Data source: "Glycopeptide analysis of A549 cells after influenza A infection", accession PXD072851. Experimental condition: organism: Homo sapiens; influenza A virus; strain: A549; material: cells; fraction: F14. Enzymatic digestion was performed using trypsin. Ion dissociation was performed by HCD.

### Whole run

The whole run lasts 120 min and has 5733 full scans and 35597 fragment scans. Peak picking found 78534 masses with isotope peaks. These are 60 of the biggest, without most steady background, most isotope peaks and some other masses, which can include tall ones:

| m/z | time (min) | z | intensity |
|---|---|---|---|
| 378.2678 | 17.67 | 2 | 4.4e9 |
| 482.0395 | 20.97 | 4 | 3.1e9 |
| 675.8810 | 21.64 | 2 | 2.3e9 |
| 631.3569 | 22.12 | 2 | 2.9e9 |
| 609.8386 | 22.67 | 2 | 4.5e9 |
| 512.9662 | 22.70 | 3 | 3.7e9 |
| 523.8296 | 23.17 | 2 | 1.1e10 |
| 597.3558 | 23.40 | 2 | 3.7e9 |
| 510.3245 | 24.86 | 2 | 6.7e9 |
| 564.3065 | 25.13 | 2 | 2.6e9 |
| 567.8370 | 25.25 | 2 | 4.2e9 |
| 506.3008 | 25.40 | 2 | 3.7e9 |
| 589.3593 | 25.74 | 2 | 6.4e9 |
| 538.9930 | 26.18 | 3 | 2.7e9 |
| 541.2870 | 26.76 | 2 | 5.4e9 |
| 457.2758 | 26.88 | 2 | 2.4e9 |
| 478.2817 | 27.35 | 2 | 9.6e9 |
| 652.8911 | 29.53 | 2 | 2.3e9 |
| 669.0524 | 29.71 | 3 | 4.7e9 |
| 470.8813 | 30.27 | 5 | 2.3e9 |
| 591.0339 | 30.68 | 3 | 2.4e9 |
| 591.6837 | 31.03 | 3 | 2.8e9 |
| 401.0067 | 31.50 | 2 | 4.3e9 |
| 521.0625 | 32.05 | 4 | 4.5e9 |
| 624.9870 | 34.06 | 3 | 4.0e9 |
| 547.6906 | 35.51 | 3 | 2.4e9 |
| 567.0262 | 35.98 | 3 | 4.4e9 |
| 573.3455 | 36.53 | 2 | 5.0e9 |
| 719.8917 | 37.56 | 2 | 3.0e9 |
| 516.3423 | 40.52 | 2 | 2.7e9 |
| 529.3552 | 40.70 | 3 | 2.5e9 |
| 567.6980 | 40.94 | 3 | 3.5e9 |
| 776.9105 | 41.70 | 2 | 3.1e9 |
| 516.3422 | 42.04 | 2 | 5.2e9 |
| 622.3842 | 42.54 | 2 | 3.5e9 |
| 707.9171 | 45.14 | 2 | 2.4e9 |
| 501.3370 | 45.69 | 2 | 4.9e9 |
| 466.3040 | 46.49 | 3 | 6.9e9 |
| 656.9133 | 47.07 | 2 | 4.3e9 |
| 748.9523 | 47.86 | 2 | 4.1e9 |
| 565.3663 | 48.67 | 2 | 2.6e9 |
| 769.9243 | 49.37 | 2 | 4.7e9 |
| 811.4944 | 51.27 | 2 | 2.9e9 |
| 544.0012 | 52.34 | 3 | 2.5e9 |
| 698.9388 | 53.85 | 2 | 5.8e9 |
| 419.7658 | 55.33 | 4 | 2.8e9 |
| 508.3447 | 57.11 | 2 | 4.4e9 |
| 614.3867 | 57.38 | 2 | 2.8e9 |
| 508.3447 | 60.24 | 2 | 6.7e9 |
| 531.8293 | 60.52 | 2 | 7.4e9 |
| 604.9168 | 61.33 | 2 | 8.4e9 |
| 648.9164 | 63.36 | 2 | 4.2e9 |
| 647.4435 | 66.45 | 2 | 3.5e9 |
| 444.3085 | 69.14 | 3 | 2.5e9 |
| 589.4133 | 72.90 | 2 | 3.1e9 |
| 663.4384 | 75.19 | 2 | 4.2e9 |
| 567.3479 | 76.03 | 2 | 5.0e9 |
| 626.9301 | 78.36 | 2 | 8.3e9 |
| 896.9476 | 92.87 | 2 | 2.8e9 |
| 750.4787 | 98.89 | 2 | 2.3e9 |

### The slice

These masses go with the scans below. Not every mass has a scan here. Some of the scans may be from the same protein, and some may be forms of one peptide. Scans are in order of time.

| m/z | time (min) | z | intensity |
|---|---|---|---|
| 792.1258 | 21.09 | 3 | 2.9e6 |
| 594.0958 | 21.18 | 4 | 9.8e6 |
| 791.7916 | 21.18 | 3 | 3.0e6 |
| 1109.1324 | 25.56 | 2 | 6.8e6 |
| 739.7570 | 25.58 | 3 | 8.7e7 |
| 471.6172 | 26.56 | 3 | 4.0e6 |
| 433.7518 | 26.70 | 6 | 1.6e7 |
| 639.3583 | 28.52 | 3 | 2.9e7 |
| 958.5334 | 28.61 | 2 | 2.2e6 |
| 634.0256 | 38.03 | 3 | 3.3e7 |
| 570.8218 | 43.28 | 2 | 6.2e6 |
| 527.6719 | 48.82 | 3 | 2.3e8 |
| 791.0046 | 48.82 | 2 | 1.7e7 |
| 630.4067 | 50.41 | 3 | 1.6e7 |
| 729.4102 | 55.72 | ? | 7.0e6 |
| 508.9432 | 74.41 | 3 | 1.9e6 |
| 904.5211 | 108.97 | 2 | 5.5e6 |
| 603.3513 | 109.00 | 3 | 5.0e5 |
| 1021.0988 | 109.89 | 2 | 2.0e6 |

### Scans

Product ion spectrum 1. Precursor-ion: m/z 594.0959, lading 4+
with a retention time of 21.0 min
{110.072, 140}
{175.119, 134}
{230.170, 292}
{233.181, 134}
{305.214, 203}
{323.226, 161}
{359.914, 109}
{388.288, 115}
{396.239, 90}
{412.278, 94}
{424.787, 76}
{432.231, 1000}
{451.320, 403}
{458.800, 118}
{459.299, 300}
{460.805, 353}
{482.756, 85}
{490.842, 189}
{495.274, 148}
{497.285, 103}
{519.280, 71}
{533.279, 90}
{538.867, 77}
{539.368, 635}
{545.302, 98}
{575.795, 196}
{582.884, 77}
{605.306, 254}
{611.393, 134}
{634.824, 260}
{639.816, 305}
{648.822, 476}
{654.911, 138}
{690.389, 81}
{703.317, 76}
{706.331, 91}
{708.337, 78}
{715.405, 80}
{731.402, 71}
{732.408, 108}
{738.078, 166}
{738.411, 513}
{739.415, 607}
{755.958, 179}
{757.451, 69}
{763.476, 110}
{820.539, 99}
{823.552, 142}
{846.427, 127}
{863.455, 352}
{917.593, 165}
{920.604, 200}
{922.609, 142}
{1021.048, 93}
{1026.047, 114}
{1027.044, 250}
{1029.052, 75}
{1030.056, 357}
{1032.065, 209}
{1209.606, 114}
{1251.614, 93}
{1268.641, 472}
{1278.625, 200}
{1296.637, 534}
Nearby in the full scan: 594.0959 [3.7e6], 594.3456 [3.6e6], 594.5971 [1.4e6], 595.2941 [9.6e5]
Leading candidate: (tmtpro)-RASEDTTSGSPPK(tmtpro)K(tmtpro) [very strong, 99%]
Fragment annotation: intact tag at 305.214, y4^3 at 359.914, b5^2 at 432.231, y1 at 451.320, b6^2 at 482.756, y3^2 at 490.842, b7^2 at 533.279, y4^2 at 539.368, y5^2 at 582.884, b9^2 at 605.306, y6^2 at 611.393, b10-H2O^2 at 639.816, b10^2 at 648.822, y7^2 at 654.911, b4-NH3 at 731.402, y9^2 at 755.958, b5-NH3 at 846.427, b5 at 863.455, b9 at 1209.606, a10 at 1268.641, b10-H2O at 1278.625, b10 at 1296.637

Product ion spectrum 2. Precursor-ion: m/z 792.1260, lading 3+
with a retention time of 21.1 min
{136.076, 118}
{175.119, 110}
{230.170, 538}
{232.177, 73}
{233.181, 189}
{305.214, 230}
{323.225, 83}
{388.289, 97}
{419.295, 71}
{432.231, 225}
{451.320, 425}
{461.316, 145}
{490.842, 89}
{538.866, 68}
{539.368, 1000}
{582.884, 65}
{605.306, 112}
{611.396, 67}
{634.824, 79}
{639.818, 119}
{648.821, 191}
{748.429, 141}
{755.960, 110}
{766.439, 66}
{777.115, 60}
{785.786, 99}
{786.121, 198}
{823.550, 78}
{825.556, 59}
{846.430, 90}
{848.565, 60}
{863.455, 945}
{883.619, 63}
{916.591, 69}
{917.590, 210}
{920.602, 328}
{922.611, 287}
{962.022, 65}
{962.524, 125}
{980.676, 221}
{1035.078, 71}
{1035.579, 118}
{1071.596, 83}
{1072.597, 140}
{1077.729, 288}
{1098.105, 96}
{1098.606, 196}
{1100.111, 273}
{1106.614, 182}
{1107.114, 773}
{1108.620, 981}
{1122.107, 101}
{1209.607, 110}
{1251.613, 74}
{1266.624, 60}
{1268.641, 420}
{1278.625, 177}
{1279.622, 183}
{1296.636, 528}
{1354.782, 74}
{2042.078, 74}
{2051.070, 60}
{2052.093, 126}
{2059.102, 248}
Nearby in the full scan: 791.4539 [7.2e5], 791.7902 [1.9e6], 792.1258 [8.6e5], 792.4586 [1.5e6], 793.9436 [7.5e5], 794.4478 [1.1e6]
Leading candidate: (tmtpro)-RASEDTTSGSPPK(tmtpro)K(tmtpro) selected as M+1 [very strong, 99%]
Fragment annotation: intact tag at 305.214, b5^2 at 432.231, y1 at 451.320, b1 at 461.316, y3^2 at 490.842, y4^2 at 539.368, y5^2 at 582.884, b9^2 at 605.306, y6^2 at 611.396, b10-H2O^2 at 639.818, b10^2 at 648.821, b4 at 748.429, y9^2 at 755.960, precursor-H2O^3 at 785.786, precursor-NH3^3 at 786.121, b5-NH3 at 846.430, b5 at 863.455, y2 at 883.619, b13^2 at 962.022, b13^2 13C at 962.524, y3 at 980.676, y4 at 1077.729, b9 at 1209.607, a10 at 1268.641, b10-H2O at 1278.625, b10-H2O 13C at 1279.622, b10 at 1296.636

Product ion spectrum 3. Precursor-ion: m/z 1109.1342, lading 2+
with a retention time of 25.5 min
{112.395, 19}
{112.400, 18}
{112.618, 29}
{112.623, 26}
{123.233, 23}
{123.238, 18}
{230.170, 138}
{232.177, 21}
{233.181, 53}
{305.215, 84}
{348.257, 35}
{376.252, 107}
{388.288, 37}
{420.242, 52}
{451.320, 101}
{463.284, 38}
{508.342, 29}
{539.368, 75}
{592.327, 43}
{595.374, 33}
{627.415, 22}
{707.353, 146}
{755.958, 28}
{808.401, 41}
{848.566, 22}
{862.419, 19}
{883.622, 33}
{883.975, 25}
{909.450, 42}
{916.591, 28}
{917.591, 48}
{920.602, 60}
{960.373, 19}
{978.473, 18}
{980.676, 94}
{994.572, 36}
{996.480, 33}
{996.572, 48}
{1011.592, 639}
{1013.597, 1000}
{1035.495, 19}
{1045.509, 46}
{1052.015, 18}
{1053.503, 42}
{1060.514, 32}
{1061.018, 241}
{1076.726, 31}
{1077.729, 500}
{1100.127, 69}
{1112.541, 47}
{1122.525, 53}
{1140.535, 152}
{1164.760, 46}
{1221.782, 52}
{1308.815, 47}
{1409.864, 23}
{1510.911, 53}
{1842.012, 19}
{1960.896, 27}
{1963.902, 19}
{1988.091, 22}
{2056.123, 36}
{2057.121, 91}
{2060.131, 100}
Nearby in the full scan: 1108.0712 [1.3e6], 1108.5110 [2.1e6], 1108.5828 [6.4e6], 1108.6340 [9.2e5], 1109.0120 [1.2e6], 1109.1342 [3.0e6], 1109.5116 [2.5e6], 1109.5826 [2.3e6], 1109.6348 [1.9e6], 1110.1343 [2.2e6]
Compared with scan 1, this peptide measures about 156.10 Da lighter. The peaks in common include scan 1's y1 and y9^2. Moved by the same mass: that scan's b5 to 707.353 (b4 here), b9 to 1053.503 (b8 here), b10 to 1140.535 (b9 here).
Leading candidate: (tmtpro)-ASEDTTSGSPPK(tmtpro)K(tmtpro) [very strong, 99%]
Fragment annotation: intact tag at 305.215, a1 at 348.257, b1 at 376.252, y1 at 451.320, b2 at 463.284, b3 at 592.327, internal-PPK(tmtpro) at 627.415, b4 at 707.353, y9^2 at 755.958, b5 at 808.401, y2 at 883.622, b12^2 at 883.975, b6 at 909.450, b7-H2O at 978.473, y3 at 980.676, b7 at 996.480, b8-H2O at 1035.495, b8 at 1053.503, y4 at 1077.729, precursor-H2O^2 at 1100.127, a9 at 1112.541, b9-H2O at 1122.525, b9 at 1140.535, y5 at 1164.760, y6 at 1221.782, y7 at 1308.815, y8 at 1409.864, y9 at 1510.911, y12 at 1842.012

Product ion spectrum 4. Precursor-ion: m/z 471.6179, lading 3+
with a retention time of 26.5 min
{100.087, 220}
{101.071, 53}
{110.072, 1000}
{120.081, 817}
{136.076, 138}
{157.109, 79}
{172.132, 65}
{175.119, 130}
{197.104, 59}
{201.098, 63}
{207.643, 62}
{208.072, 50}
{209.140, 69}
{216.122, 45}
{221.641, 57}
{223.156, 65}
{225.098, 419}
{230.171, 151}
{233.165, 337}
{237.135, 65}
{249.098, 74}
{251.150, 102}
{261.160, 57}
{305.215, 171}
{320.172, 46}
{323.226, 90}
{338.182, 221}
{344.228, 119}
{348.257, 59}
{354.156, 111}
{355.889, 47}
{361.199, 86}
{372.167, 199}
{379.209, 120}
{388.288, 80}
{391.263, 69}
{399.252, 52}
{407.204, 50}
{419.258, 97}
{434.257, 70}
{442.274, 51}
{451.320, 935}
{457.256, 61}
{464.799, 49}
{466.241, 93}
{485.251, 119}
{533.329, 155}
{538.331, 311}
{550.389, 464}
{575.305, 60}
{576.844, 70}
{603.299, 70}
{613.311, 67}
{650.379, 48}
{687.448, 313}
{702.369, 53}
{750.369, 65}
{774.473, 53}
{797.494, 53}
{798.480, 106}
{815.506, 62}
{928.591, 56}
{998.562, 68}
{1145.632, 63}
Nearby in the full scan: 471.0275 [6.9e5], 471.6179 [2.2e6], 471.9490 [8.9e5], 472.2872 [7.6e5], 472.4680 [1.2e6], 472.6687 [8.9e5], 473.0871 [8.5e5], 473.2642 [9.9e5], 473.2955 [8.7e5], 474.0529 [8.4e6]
Leading candidate: IFSHLQHVK(tmtpro) [very strong, 99%]
Fragment annotation: imm Q at 101.071, imm H at 110.072, imm F at 120.081, internal-SH-CO at 197.104, internal-HV-CO at 209.140, internal-HL-CO at 223.156, internal-SH at 225.098, a2 at 233.165, internal-HV at 237.135, internal-HL at 251.150, b2 at 261.160, intact tag at 305.215, internal-SHL-H2O at 320.172, internal-SHL at 338.182, y3^2 at 344.228, internal-FSH-H2O at 354.156, y6^3 at 355.889, internal-FSH at 372.167, internal-HLQ at 379.209, y1 at 451.320, a4 at 457.256, y5^2 at 464.799, internal-SHLQ at 466.241, b4 at 485.251, y6^2 at 533.329, y2 at 550.389, y7^2 at 576.844, y8^2 at 650.379, y3 at 687.448, y4-H2O at 797.494, y4-NH3 at 798.480, y4 at 815.506, y5 at 928.591

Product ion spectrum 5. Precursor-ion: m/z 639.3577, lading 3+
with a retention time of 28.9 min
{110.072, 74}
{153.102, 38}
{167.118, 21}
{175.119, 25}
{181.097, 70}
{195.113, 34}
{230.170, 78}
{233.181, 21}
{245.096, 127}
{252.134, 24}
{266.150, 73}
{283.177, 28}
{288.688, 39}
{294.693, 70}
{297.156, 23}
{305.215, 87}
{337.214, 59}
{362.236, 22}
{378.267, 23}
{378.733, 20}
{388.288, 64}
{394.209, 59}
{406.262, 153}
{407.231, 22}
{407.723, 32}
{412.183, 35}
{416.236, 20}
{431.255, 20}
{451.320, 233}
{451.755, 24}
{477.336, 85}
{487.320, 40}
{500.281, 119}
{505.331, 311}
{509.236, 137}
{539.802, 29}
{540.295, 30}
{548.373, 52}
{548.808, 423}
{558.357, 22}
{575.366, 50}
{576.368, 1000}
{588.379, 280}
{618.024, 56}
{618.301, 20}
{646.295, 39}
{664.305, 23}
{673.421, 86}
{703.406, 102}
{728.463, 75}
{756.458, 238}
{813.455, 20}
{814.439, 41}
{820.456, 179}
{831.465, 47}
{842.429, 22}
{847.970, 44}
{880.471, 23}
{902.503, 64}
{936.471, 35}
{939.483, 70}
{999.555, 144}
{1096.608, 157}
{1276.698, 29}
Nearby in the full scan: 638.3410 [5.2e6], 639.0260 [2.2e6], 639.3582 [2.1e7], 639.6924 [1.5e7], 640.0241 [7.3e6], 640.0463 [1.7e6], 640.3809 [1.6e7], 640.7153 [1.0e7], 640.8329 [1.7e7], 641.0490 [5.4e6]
Leading candidate: (tmtpro)-TVAPM(ox)PPAQDHK(tmtpro) [very strong, 99%]
Fragment annotation: imm H at 110.072, internal-PP-CO at 167.118, internal-PP at 195.113, internal-PM(ox) at 245.096, internal-PPA at 266.150, y2^2 at 294.693, internal-PAQ at 297.156, intact tag at 305.215, a1 at 378.267, internal-PPAQ at 394.209, b1 at 406.262, y4-H2O^2 at 407.231, y4-NH3^2 at 407.723, internal-PAQD at 412.183, y4^2 at 416.236, y1 at 451.320, y5^2 at 451.755, a2 at 477.336, b2-H2O at 487.320, y6^2 at 500.281, b2 at 505.331, internal-PPAQD at 509.236, y7-H2O^2 at 539.802, y7-NH3^2 at 540.295, a3 at 548.373, y7^2 at 548.808, b3-H2O at 558.357, b3 at 576.368, y2 at 588.379, precursor-CH4SO^3 at 618.024, internal-PPAQDH at 646.295, b4 at 673.421, y3 at 703.406, b5-CH4SO at 756.458, y4-H2O at 813.455, y4-NH3 at 814.439, b5 at 820.456, y4 at 831.465, y5 at 902.503, y6 at 999.555, y7 at 1096.608, y9-CH4SO at 1276.698

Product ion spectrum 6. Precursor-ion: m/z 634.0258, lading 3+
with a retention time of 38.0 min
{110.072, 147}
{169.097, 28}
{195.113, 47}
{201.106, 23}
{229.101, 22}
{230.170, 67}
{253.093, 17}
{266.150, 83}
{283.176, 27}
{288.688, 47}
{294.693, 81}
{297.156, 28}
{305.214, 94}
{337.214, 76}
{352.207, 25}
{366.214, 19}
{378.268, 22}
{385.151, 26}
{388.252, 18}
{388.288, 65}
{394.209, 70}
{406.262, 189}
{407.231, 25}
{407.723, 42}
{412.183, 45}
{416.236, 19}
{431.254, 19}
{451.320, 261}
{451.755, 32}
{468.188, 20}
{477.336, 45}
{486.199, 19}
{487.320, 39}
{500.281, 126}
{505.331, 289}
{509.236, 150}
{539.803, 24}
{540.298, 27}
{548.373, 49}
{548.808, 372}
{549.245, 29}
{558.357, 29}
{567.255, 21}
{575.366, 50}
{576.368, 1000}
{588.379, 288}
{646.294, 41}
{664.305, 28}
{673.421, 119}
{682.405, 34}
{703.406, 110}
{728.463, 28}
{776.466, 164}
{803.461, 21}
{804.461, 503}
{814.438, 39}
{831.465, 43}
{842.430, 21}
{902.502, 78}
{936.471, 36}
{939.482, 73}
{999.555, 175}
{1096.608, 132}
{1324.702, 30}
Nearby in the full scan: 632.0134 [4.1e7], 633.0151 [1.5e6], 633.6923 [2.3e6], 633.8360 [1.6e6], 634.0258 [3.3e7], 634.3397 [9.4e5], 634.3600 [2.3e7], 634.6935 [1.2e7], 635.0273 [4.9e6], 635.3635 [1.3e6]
Compared with scan 5, the neutral mass is about 16.00 Da lighter. Shared peaks include scan 5's y4, y4^2, y5, y5^2, y6, y6^2, y7 and y7^2. Shifted by that mass: that scan's b5 to 804.461.
Leading candidate: (tmtpro)-TVAPMPPAQDHK(tmtpro) [very strong, 99%]
Fragment annotation: imm H at 110.072, internal-AP at 169.097, internal-PP at 195.113, internal-PM-CO at 201.106, internal-PM at 229.101, internal-DH at 253.093, internal-PPA at 266.150, y2^2 at 294.693, internal-PAQ at 297.156, intact tag at 305.214, y3^2 at 352.207, a1 at 378.268, internal-PPAQ at 394.209, b1 at 406.262, y4-H2O^2 at 407.231, y4-NH3^2 at 407.723, internal-PAQD at 412.183, y4^2 at 416.236, y1 at 451.320, y5^2 at 451.755, a2 at 477.336, b2-H2O at 487.320, y6^2 at 500.281, b2 at 505.331, internal-PPAQD at 509.236, y7-H2O^2 at 539.803, y7-NH3^2 at 540.298, a3 at 548.373, y7^2 at 548.808, internal-PAQDH at 549.245, b3-H2O at 558.357, b3 at 576.368, y2 at 588.379, internal-PPAQDH at 646.294, b4 at 673.421, y3 at 703.406, a5 at 776.466, b5 at 804.461, y4-NH3 at 814.438, y4 at 831.465, y5 at 902.502, y6 at 999.555, y7 at 1096.608, y9 at 1324.702

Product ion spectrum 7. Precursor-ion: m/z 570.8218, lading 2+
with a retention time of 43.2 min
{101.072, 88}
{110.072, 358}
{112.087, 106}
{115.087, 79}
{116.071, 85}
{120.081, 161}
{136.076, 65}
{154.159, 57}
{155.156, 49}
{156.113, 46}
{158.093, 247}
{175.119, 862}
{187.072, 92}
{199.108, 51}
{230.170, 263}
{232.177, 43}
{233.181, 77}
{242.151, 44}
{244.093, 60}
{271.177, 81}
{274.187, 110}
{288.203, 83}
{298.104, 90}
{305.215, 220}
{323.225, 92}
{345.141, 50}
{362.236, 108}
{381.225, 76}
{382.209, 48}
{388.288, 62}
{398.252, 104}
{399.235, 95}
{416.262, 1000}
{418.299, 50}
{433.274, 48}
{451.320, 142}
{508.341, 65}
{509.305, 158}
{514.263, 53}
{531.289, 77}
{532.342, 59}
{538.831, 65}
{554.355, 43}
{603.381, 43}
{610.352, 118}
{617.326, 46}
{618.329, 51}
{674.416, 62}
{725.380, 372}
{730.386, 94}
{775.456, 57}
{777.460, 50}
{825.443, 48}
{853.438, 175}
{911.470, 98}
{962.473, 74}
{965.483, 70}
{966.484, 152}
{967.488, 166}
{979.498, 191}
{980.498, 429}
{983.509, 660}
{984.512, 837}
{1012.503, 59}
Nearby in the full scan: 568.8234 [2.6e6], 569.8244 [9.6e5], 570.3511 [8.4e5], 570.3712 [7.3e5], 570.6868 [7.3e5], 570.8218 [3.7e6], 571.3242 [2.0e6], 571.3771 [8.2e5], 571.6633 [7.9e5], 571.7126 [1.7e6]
Leading candidate: (tmtpro)-GFTDQLR [very strong, 99%]
Fragment annotation: imm Q at 101.072, imm R-NH3 at 112.087, imm F at 120.081, y1-NH3 at 158.093, y1 at 175.119, y2-NH3 at 271.177, y2 at 288.203, intact tag at 305.215, internal-TDQ at 345.141, b1 at 362.236, y3-H2O at 398.252, y3-NH3 at 399.235, y3 at 416.262, b2 at 509.305, y4-NH3 at 514.263, y4 at 531.289, b3 at 610.352, b4 at 725.380, a5 at 825.443, b5 at 853.438

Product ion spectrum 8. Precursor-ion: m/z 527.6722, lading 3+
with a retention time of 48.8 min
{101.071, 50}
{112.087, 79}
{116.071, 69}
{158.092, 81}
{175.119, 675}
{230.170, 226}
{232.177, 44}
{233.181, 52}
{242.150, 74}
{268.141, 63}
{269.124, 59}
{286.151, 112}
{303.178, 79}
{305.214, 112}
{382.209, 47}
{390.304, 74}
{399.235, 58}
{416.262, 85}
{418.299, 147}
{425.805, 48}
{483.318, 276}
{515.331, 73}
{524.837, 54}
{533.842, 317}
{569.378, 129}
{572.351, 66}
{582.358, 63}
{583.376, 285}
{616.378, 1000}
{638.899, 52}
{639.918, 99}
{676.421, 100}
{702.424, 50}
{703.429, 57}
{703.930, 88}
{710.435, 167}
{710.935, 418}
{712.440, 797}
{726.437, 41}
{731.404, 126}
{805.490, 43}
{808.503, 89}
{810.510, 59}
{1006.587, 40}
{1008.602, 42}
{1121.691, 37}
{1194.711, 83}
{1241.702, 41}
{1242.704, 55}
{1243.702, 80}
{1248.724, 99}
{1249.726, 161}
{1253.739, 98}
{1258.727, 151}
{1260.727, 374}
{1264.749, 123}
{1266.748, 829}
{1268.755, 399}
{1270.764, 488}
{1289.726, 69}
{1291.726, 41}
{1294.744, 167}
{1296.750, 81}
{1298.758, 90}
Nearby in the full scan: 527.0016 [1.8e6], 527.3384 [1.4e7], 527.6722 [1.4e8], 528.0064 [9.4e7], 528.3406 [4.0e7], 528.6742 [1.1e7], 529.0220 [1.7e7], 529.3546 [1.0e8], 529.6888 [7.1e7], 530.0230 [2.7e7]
Leading candidate: (tmtpro)-IK(tmtpro)DTVLQR [very strong, 99%]
Fragment annotation: imm Q at 101.071, imm R-NH3 at 112.087, y1-NH3 at 158.092, y1 at 175.119, y2-NH3 at 286.151, y2 at 303.178, intact tag at 305.214, a1 at 390.304, y3-NH3 at 399.235, y3 at 416.262, b1 at 418.299, b2^2 at 425.805, b3^2 at 483.318, y4 at 515.331, b4-H2O^2 at 524.837, b4^2 at 533.842, y7^2 at 582.358, b5^2 at 583.376, y5 at 616.378, b6^2 at 639.918, y6 at 731.404

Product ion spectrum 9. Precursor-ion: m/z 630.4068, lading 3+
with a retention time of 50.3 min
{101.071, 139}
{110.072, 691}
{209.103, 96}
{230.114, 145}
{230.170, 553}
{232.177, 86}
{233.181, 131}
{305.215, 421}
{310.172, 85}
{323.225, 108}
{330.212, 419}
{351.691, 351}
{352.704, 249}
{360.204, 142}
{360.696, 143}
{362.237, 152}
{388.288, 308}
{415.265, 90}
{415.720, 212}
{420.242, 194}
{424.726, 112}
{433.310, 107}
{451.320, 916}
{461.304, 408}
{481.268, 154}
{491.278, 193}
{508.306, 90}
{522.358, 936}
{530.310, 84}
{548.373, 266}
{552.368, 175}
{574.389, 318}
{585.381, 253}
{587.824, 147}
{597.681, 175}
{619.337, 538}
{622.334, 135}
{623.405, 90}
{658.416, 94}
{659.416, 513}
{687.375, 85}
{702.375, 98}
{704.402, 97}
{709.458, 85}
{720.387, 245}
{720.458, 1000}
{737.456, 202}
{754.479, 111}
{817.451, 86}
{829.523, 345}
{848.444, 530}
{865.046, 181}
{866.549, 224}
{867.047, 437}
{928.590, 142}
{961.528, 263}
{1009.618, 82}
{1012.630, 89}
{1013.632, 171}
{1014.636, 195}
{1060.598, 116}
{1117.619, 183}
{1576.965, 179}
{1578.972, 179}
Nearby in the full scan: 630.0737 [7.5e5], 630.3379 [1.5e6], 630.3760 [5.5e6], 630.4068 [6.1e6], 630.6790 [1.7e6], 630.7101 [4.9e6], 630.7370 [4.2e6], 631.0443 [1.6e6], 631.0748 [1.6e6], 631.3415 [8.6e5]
Leading candidate: (tmtpro)-GVIYK(tmtpro)PATK(tmtpro) [very strong, 99%]
Fragment annotation: intact tag at 305.215, b1 at 362.237, a2 at 433.310, y1 at 451.320, b2 at 461.304, y2 at 552.368, b3 at 574.389, b5^2 at 585.381, y3 at 623.405, y6^2 at 658.416, a4 at 709.458, y4 at 720.458, b4 at 737.456

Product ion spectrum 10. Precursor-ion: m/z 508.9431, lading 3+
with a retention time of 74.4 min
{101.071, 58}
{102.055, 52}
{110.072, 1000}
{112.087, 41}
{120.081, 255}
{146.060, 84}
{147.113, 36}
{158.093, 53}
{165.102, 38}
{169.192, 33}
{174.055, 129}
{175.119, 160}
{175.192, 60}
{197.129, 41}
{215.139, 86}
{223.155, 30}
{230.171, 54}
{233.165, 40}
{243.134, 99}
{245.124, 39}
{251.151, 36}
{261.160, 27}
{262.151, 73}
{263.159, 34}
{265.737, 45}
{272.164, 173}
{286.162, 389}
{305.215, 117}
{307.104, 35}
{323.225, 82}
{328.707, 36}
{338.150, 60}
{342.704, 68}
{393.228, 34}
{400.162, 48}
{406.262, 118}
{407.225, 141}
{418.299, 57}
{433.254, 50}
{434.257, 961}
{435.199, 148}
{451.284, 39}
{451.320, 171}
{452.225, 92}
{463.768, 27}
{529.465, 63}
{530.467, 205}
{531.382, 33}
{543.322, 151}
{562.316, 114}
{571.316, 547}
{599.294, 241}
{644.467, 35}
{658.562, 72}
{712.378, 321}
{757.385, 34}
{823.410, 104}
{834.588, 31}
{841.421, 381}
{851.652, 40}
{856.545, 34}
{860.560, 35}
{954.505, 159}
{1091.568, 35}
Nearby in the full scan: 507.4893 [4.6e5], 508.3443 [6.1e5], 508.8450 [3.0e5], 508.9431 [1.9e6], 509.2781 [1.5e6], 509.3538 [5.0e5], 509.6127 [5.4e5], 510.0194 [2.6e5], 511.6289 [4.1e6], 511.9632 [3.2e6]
Leading candidate: (tmtpro)-EHLELFW(kyn)SR [strong, 90%]
Fragment annotation: imm E at 102.055, imm H at 110.072, imm R-NH3 at 112.087, imm F at 120.081, y1-NH3 at 158.093, y1 at 175.119, internal-LE-CO at 215.139, internal-HL-CO at 223.155, internal-LF-CO at 233.165, internal-LE at 243.134, y2-NH3 at 245.124, internal-HL at 251.151, internal-LF at 261.160, y2 at 262.151, b2^2 at 286.162, intact tag at 305.215, internal-FW(kyn) at 338.150, b3^2 at 342.704, a1 at 406.262, b4^2 at 407.225, b1 at 434.257, y3-NH3 at 435.199, y3 at 452.225, b5^2 at 463.768, a2 at 543.322, b2 at 571.316, y4 at 599.294, y5 at 712.378, y6-H2O at 823.410, y6 at 841.421, y7 at 954.505, y8 at 1091.568

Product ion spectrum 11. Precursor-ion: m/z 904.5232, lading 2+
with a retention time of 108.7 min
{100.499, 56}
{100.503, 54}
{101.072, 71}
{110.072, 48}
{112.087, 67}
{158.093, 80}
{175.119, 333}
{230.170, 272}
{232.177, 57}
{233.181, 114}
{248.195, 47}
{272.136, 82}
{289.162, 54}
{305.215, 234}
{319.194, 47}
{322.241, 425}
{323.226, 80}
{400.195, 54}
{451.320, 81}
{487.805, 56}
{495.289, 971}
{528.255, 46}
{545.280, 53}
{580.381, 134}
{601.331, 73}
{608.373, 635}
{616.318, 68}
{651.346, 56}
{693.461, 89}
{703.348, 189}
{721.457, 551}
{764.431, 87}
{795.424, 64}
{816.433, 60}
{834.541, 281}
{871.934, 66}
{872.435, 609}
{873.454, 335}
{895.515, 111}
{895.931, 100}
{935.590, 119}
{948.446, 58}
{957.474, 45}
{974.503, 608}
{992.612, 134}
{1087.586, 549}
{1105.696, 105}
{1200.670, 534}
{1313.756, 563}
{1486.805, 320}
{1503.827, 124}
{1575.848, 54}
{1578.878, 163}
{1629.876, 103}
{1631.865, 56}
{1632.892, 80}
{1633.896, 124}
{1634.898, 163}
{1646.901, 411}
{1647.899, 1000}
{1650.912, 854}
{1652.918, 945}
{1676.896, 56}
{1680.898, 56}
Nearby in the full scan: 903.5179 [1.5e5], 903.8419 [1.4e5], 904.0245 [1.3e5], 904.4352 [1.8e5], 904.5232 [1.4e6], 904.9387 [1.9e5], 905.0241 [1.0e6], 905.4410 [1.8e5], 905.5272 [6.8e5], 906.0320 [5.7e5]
Leading candidate: (tmtpro)-W(kyn)LLLTGISAQQNR [strong, 90%]
Fragment annotation: imm Q at 101.072, imm R-NH3 at 112.087, y1-NH3 at 158.093, y1 at 175.119, y2-NH3 at 272.136, y2 at 289.162, intact tag at 305.215, y3-NH3 at 400.195, b1 at 495.289, y4-NH3 at 528.255, y4 at 545.280, a2 at 580.381, b2 at 608.373, y5 at 616.318, a3 at 693.461, y6 at 703.348, b3 at 721.457, y7 at 816.433, b4 at 834.541, y8 at 873.454, precursor-H2O^2 at 895.515, b5 at 935.590, y9-NH3 at 957.474, y9 at 974.503, b6 at 992.612, y10 at 1087.586, b7 at 1105.696, y11 at 1200.670, y12 at 1313.756

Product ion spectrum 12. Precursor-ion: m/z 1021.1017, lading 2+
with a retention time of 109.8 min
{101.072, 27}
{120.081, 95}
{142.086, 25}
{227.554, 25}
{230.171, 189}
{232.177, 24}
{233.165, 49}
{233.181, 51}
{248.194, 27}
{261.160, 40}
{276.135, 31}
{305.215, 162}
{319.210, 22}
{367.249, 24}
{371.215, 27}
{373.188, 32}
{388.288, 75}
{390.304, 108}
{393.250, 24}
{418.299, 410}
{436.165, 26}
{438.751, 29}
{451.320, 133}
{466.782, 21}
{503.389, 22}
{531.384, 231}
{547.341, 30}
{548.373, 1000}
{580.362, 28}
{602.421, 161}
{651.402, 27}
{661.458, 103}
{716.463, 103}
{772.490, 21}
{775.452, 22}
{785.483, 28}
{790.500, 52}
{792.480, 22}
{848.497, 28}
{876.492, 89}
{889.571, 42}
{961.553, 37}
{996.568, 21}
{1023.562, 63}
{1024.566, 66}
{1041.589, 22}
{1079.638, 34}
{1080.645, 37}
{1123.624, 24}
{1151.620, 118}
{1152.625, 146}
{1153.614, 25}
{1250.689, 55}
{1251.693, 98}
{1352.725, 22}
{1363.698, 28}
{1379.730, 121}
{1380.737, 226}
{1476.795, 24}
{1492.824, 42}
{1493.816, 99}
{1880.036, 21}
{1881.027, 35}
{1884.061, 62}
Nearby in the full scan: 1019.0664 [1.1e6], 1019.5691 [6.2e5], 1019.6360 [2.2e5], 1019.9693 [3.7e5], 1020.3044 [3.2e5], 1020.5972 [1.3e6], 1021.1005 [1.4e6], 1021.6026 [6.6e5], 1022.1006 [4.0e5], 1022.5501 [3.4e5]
Leading candidate: (tmtpro)-LLANC(cam)FQVEIPK(tmtpro) selected as M+1 [very strong, 99%]
Fragment annotation: imm Q at 101.072, imm F at 120.081, internal-FQ at 276.135, intact tag at 305.215, a1 at 390.304, b1 at 418.299, internal-C(cam)FQ at 436.165, y1 at 451.320, a2 at 503.389, b2 at 531.384, y2 at 548.373, b3 at 602.421, y3 at 661.458, b4 at 716.463, y4-H2O at 772.490, y4 at 790.500, a5 at 848.497, b5 at 876.492, y5 at 889.571, b6 at 1023.562, b6 13C at 1024.566, a7 at 1123.624, b7 at 1151.620, b7 13C at 1152.625, b8 at 1250.689, b8 13C at 1251.693, b9 at 1379.730, b9 13C at 1380.737, b10 at 1492.824, b10 13C at 1493.816

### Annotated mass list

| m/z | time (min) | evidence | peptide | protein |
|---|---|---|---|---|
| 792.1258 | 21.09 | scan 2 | (tmtpro)-RASEDTTSGSPPK(tmtpro)K(tmtpro) selected as M+1 | API5 |
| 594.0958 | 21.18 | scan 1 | (tmtpro)-RASEDTTSGSPPK(tmtpro)K(tmtpro) | API5 |
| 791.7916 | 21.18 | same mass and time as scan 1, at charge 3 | (tmtpro)-RASEDTTSGSPPK(tmtpro)K(tmtpro) | API5 |
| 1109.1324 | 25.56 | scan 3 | (tmtpro)-ASEDTTSGSPPK(tmtpro)K(tmtpro) | API5 |
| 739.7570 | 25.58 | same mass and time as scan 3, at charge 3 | (tmtpro)-ASEDTTSGSPPK(tmtpro)K(tmtpro) | API5 |
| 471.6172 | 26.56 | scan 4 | IFSHLQHVK(tmtpro) | CA12 |
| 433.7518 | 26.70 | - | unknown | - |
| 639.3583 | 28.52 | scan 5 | (tmtpro)-TVAPM(ox)PPAQDHK(tmtpro) | GART |
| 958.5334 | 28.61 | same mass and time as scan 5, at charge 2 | (tmtpro)-TVAPM(ox)PPAQDHK(tmtpro) | GART |
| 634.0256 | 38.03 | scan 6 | (tmtpro)-TVAPMPPAQDHK(tmtpro) | GART |
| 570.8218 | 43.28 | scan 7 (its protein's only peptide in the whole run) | (tmtpro)-GFTDQLR | AGO3 (rests on one peptide) |
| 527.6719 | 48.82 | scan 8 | (tmtpro)-IK(tmtpro)DTVLQR | GART |
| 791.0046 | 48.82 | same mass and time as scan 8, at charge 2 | (tmtpro)-IK(tmtpro)DTVLQR | GART |
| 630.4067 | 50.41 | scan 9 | (tmtpro)-GVIYK(tmtpro)PATK(tmtpro) | CA12 |
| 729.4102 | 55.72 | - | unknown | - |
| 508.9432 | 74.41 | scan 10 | (tmtpro)-EHLELFW(kyn)SR | CLTC (or a close relative) |
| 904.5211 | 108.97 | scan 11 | (tmtpro)-W(kyn)LLLTGISAQQNR | CLTC |
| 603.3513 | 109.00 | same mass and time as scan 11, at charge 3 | (tmtpro)-W(kyn)LLLTGISAQQNR | CLTC |
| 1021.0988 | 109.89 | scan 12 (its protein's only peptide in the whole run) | (tmtpro)-LLANC(cam)FQVEIPK(tmtpro) selected as M+1 | AGO3 (rests on one peptide) |

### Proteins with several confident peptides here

- Scans 1, 2 and 3: 2 peptides of Apoptosis inhibitor 5 (API5, Q9BZZ5). These scans cover residues 455-468 of its 524 residues.
- Scans 4 and 9: 2 peptides of Carbonic anhydrase 12 (CA12, O43570). These scans cover residues 186-194 and 339-347 of its 354 residues.
- Scans 5, 6 and 8: 2 peptides of Trifunctional purine biosynthetic protein adenosine-3 (GART, P22102). These scans cover residues 208-219 and 250-257 of its 1010 residues.
- Scans 7 and 12: 2 peptides of Protein argonaute-3 (AGO3, Q9H9G7). These scans cover residues 32-43 and 470-476 of its 860 residues.
- Scans 10 and 11: 2 peptides of Clathrin heavy chain 1 (CLTC, Q00610). These scans cover residues 164-176 and 1334-1342 of its 1675 residues. 1 of the peptides could also come from a close relative.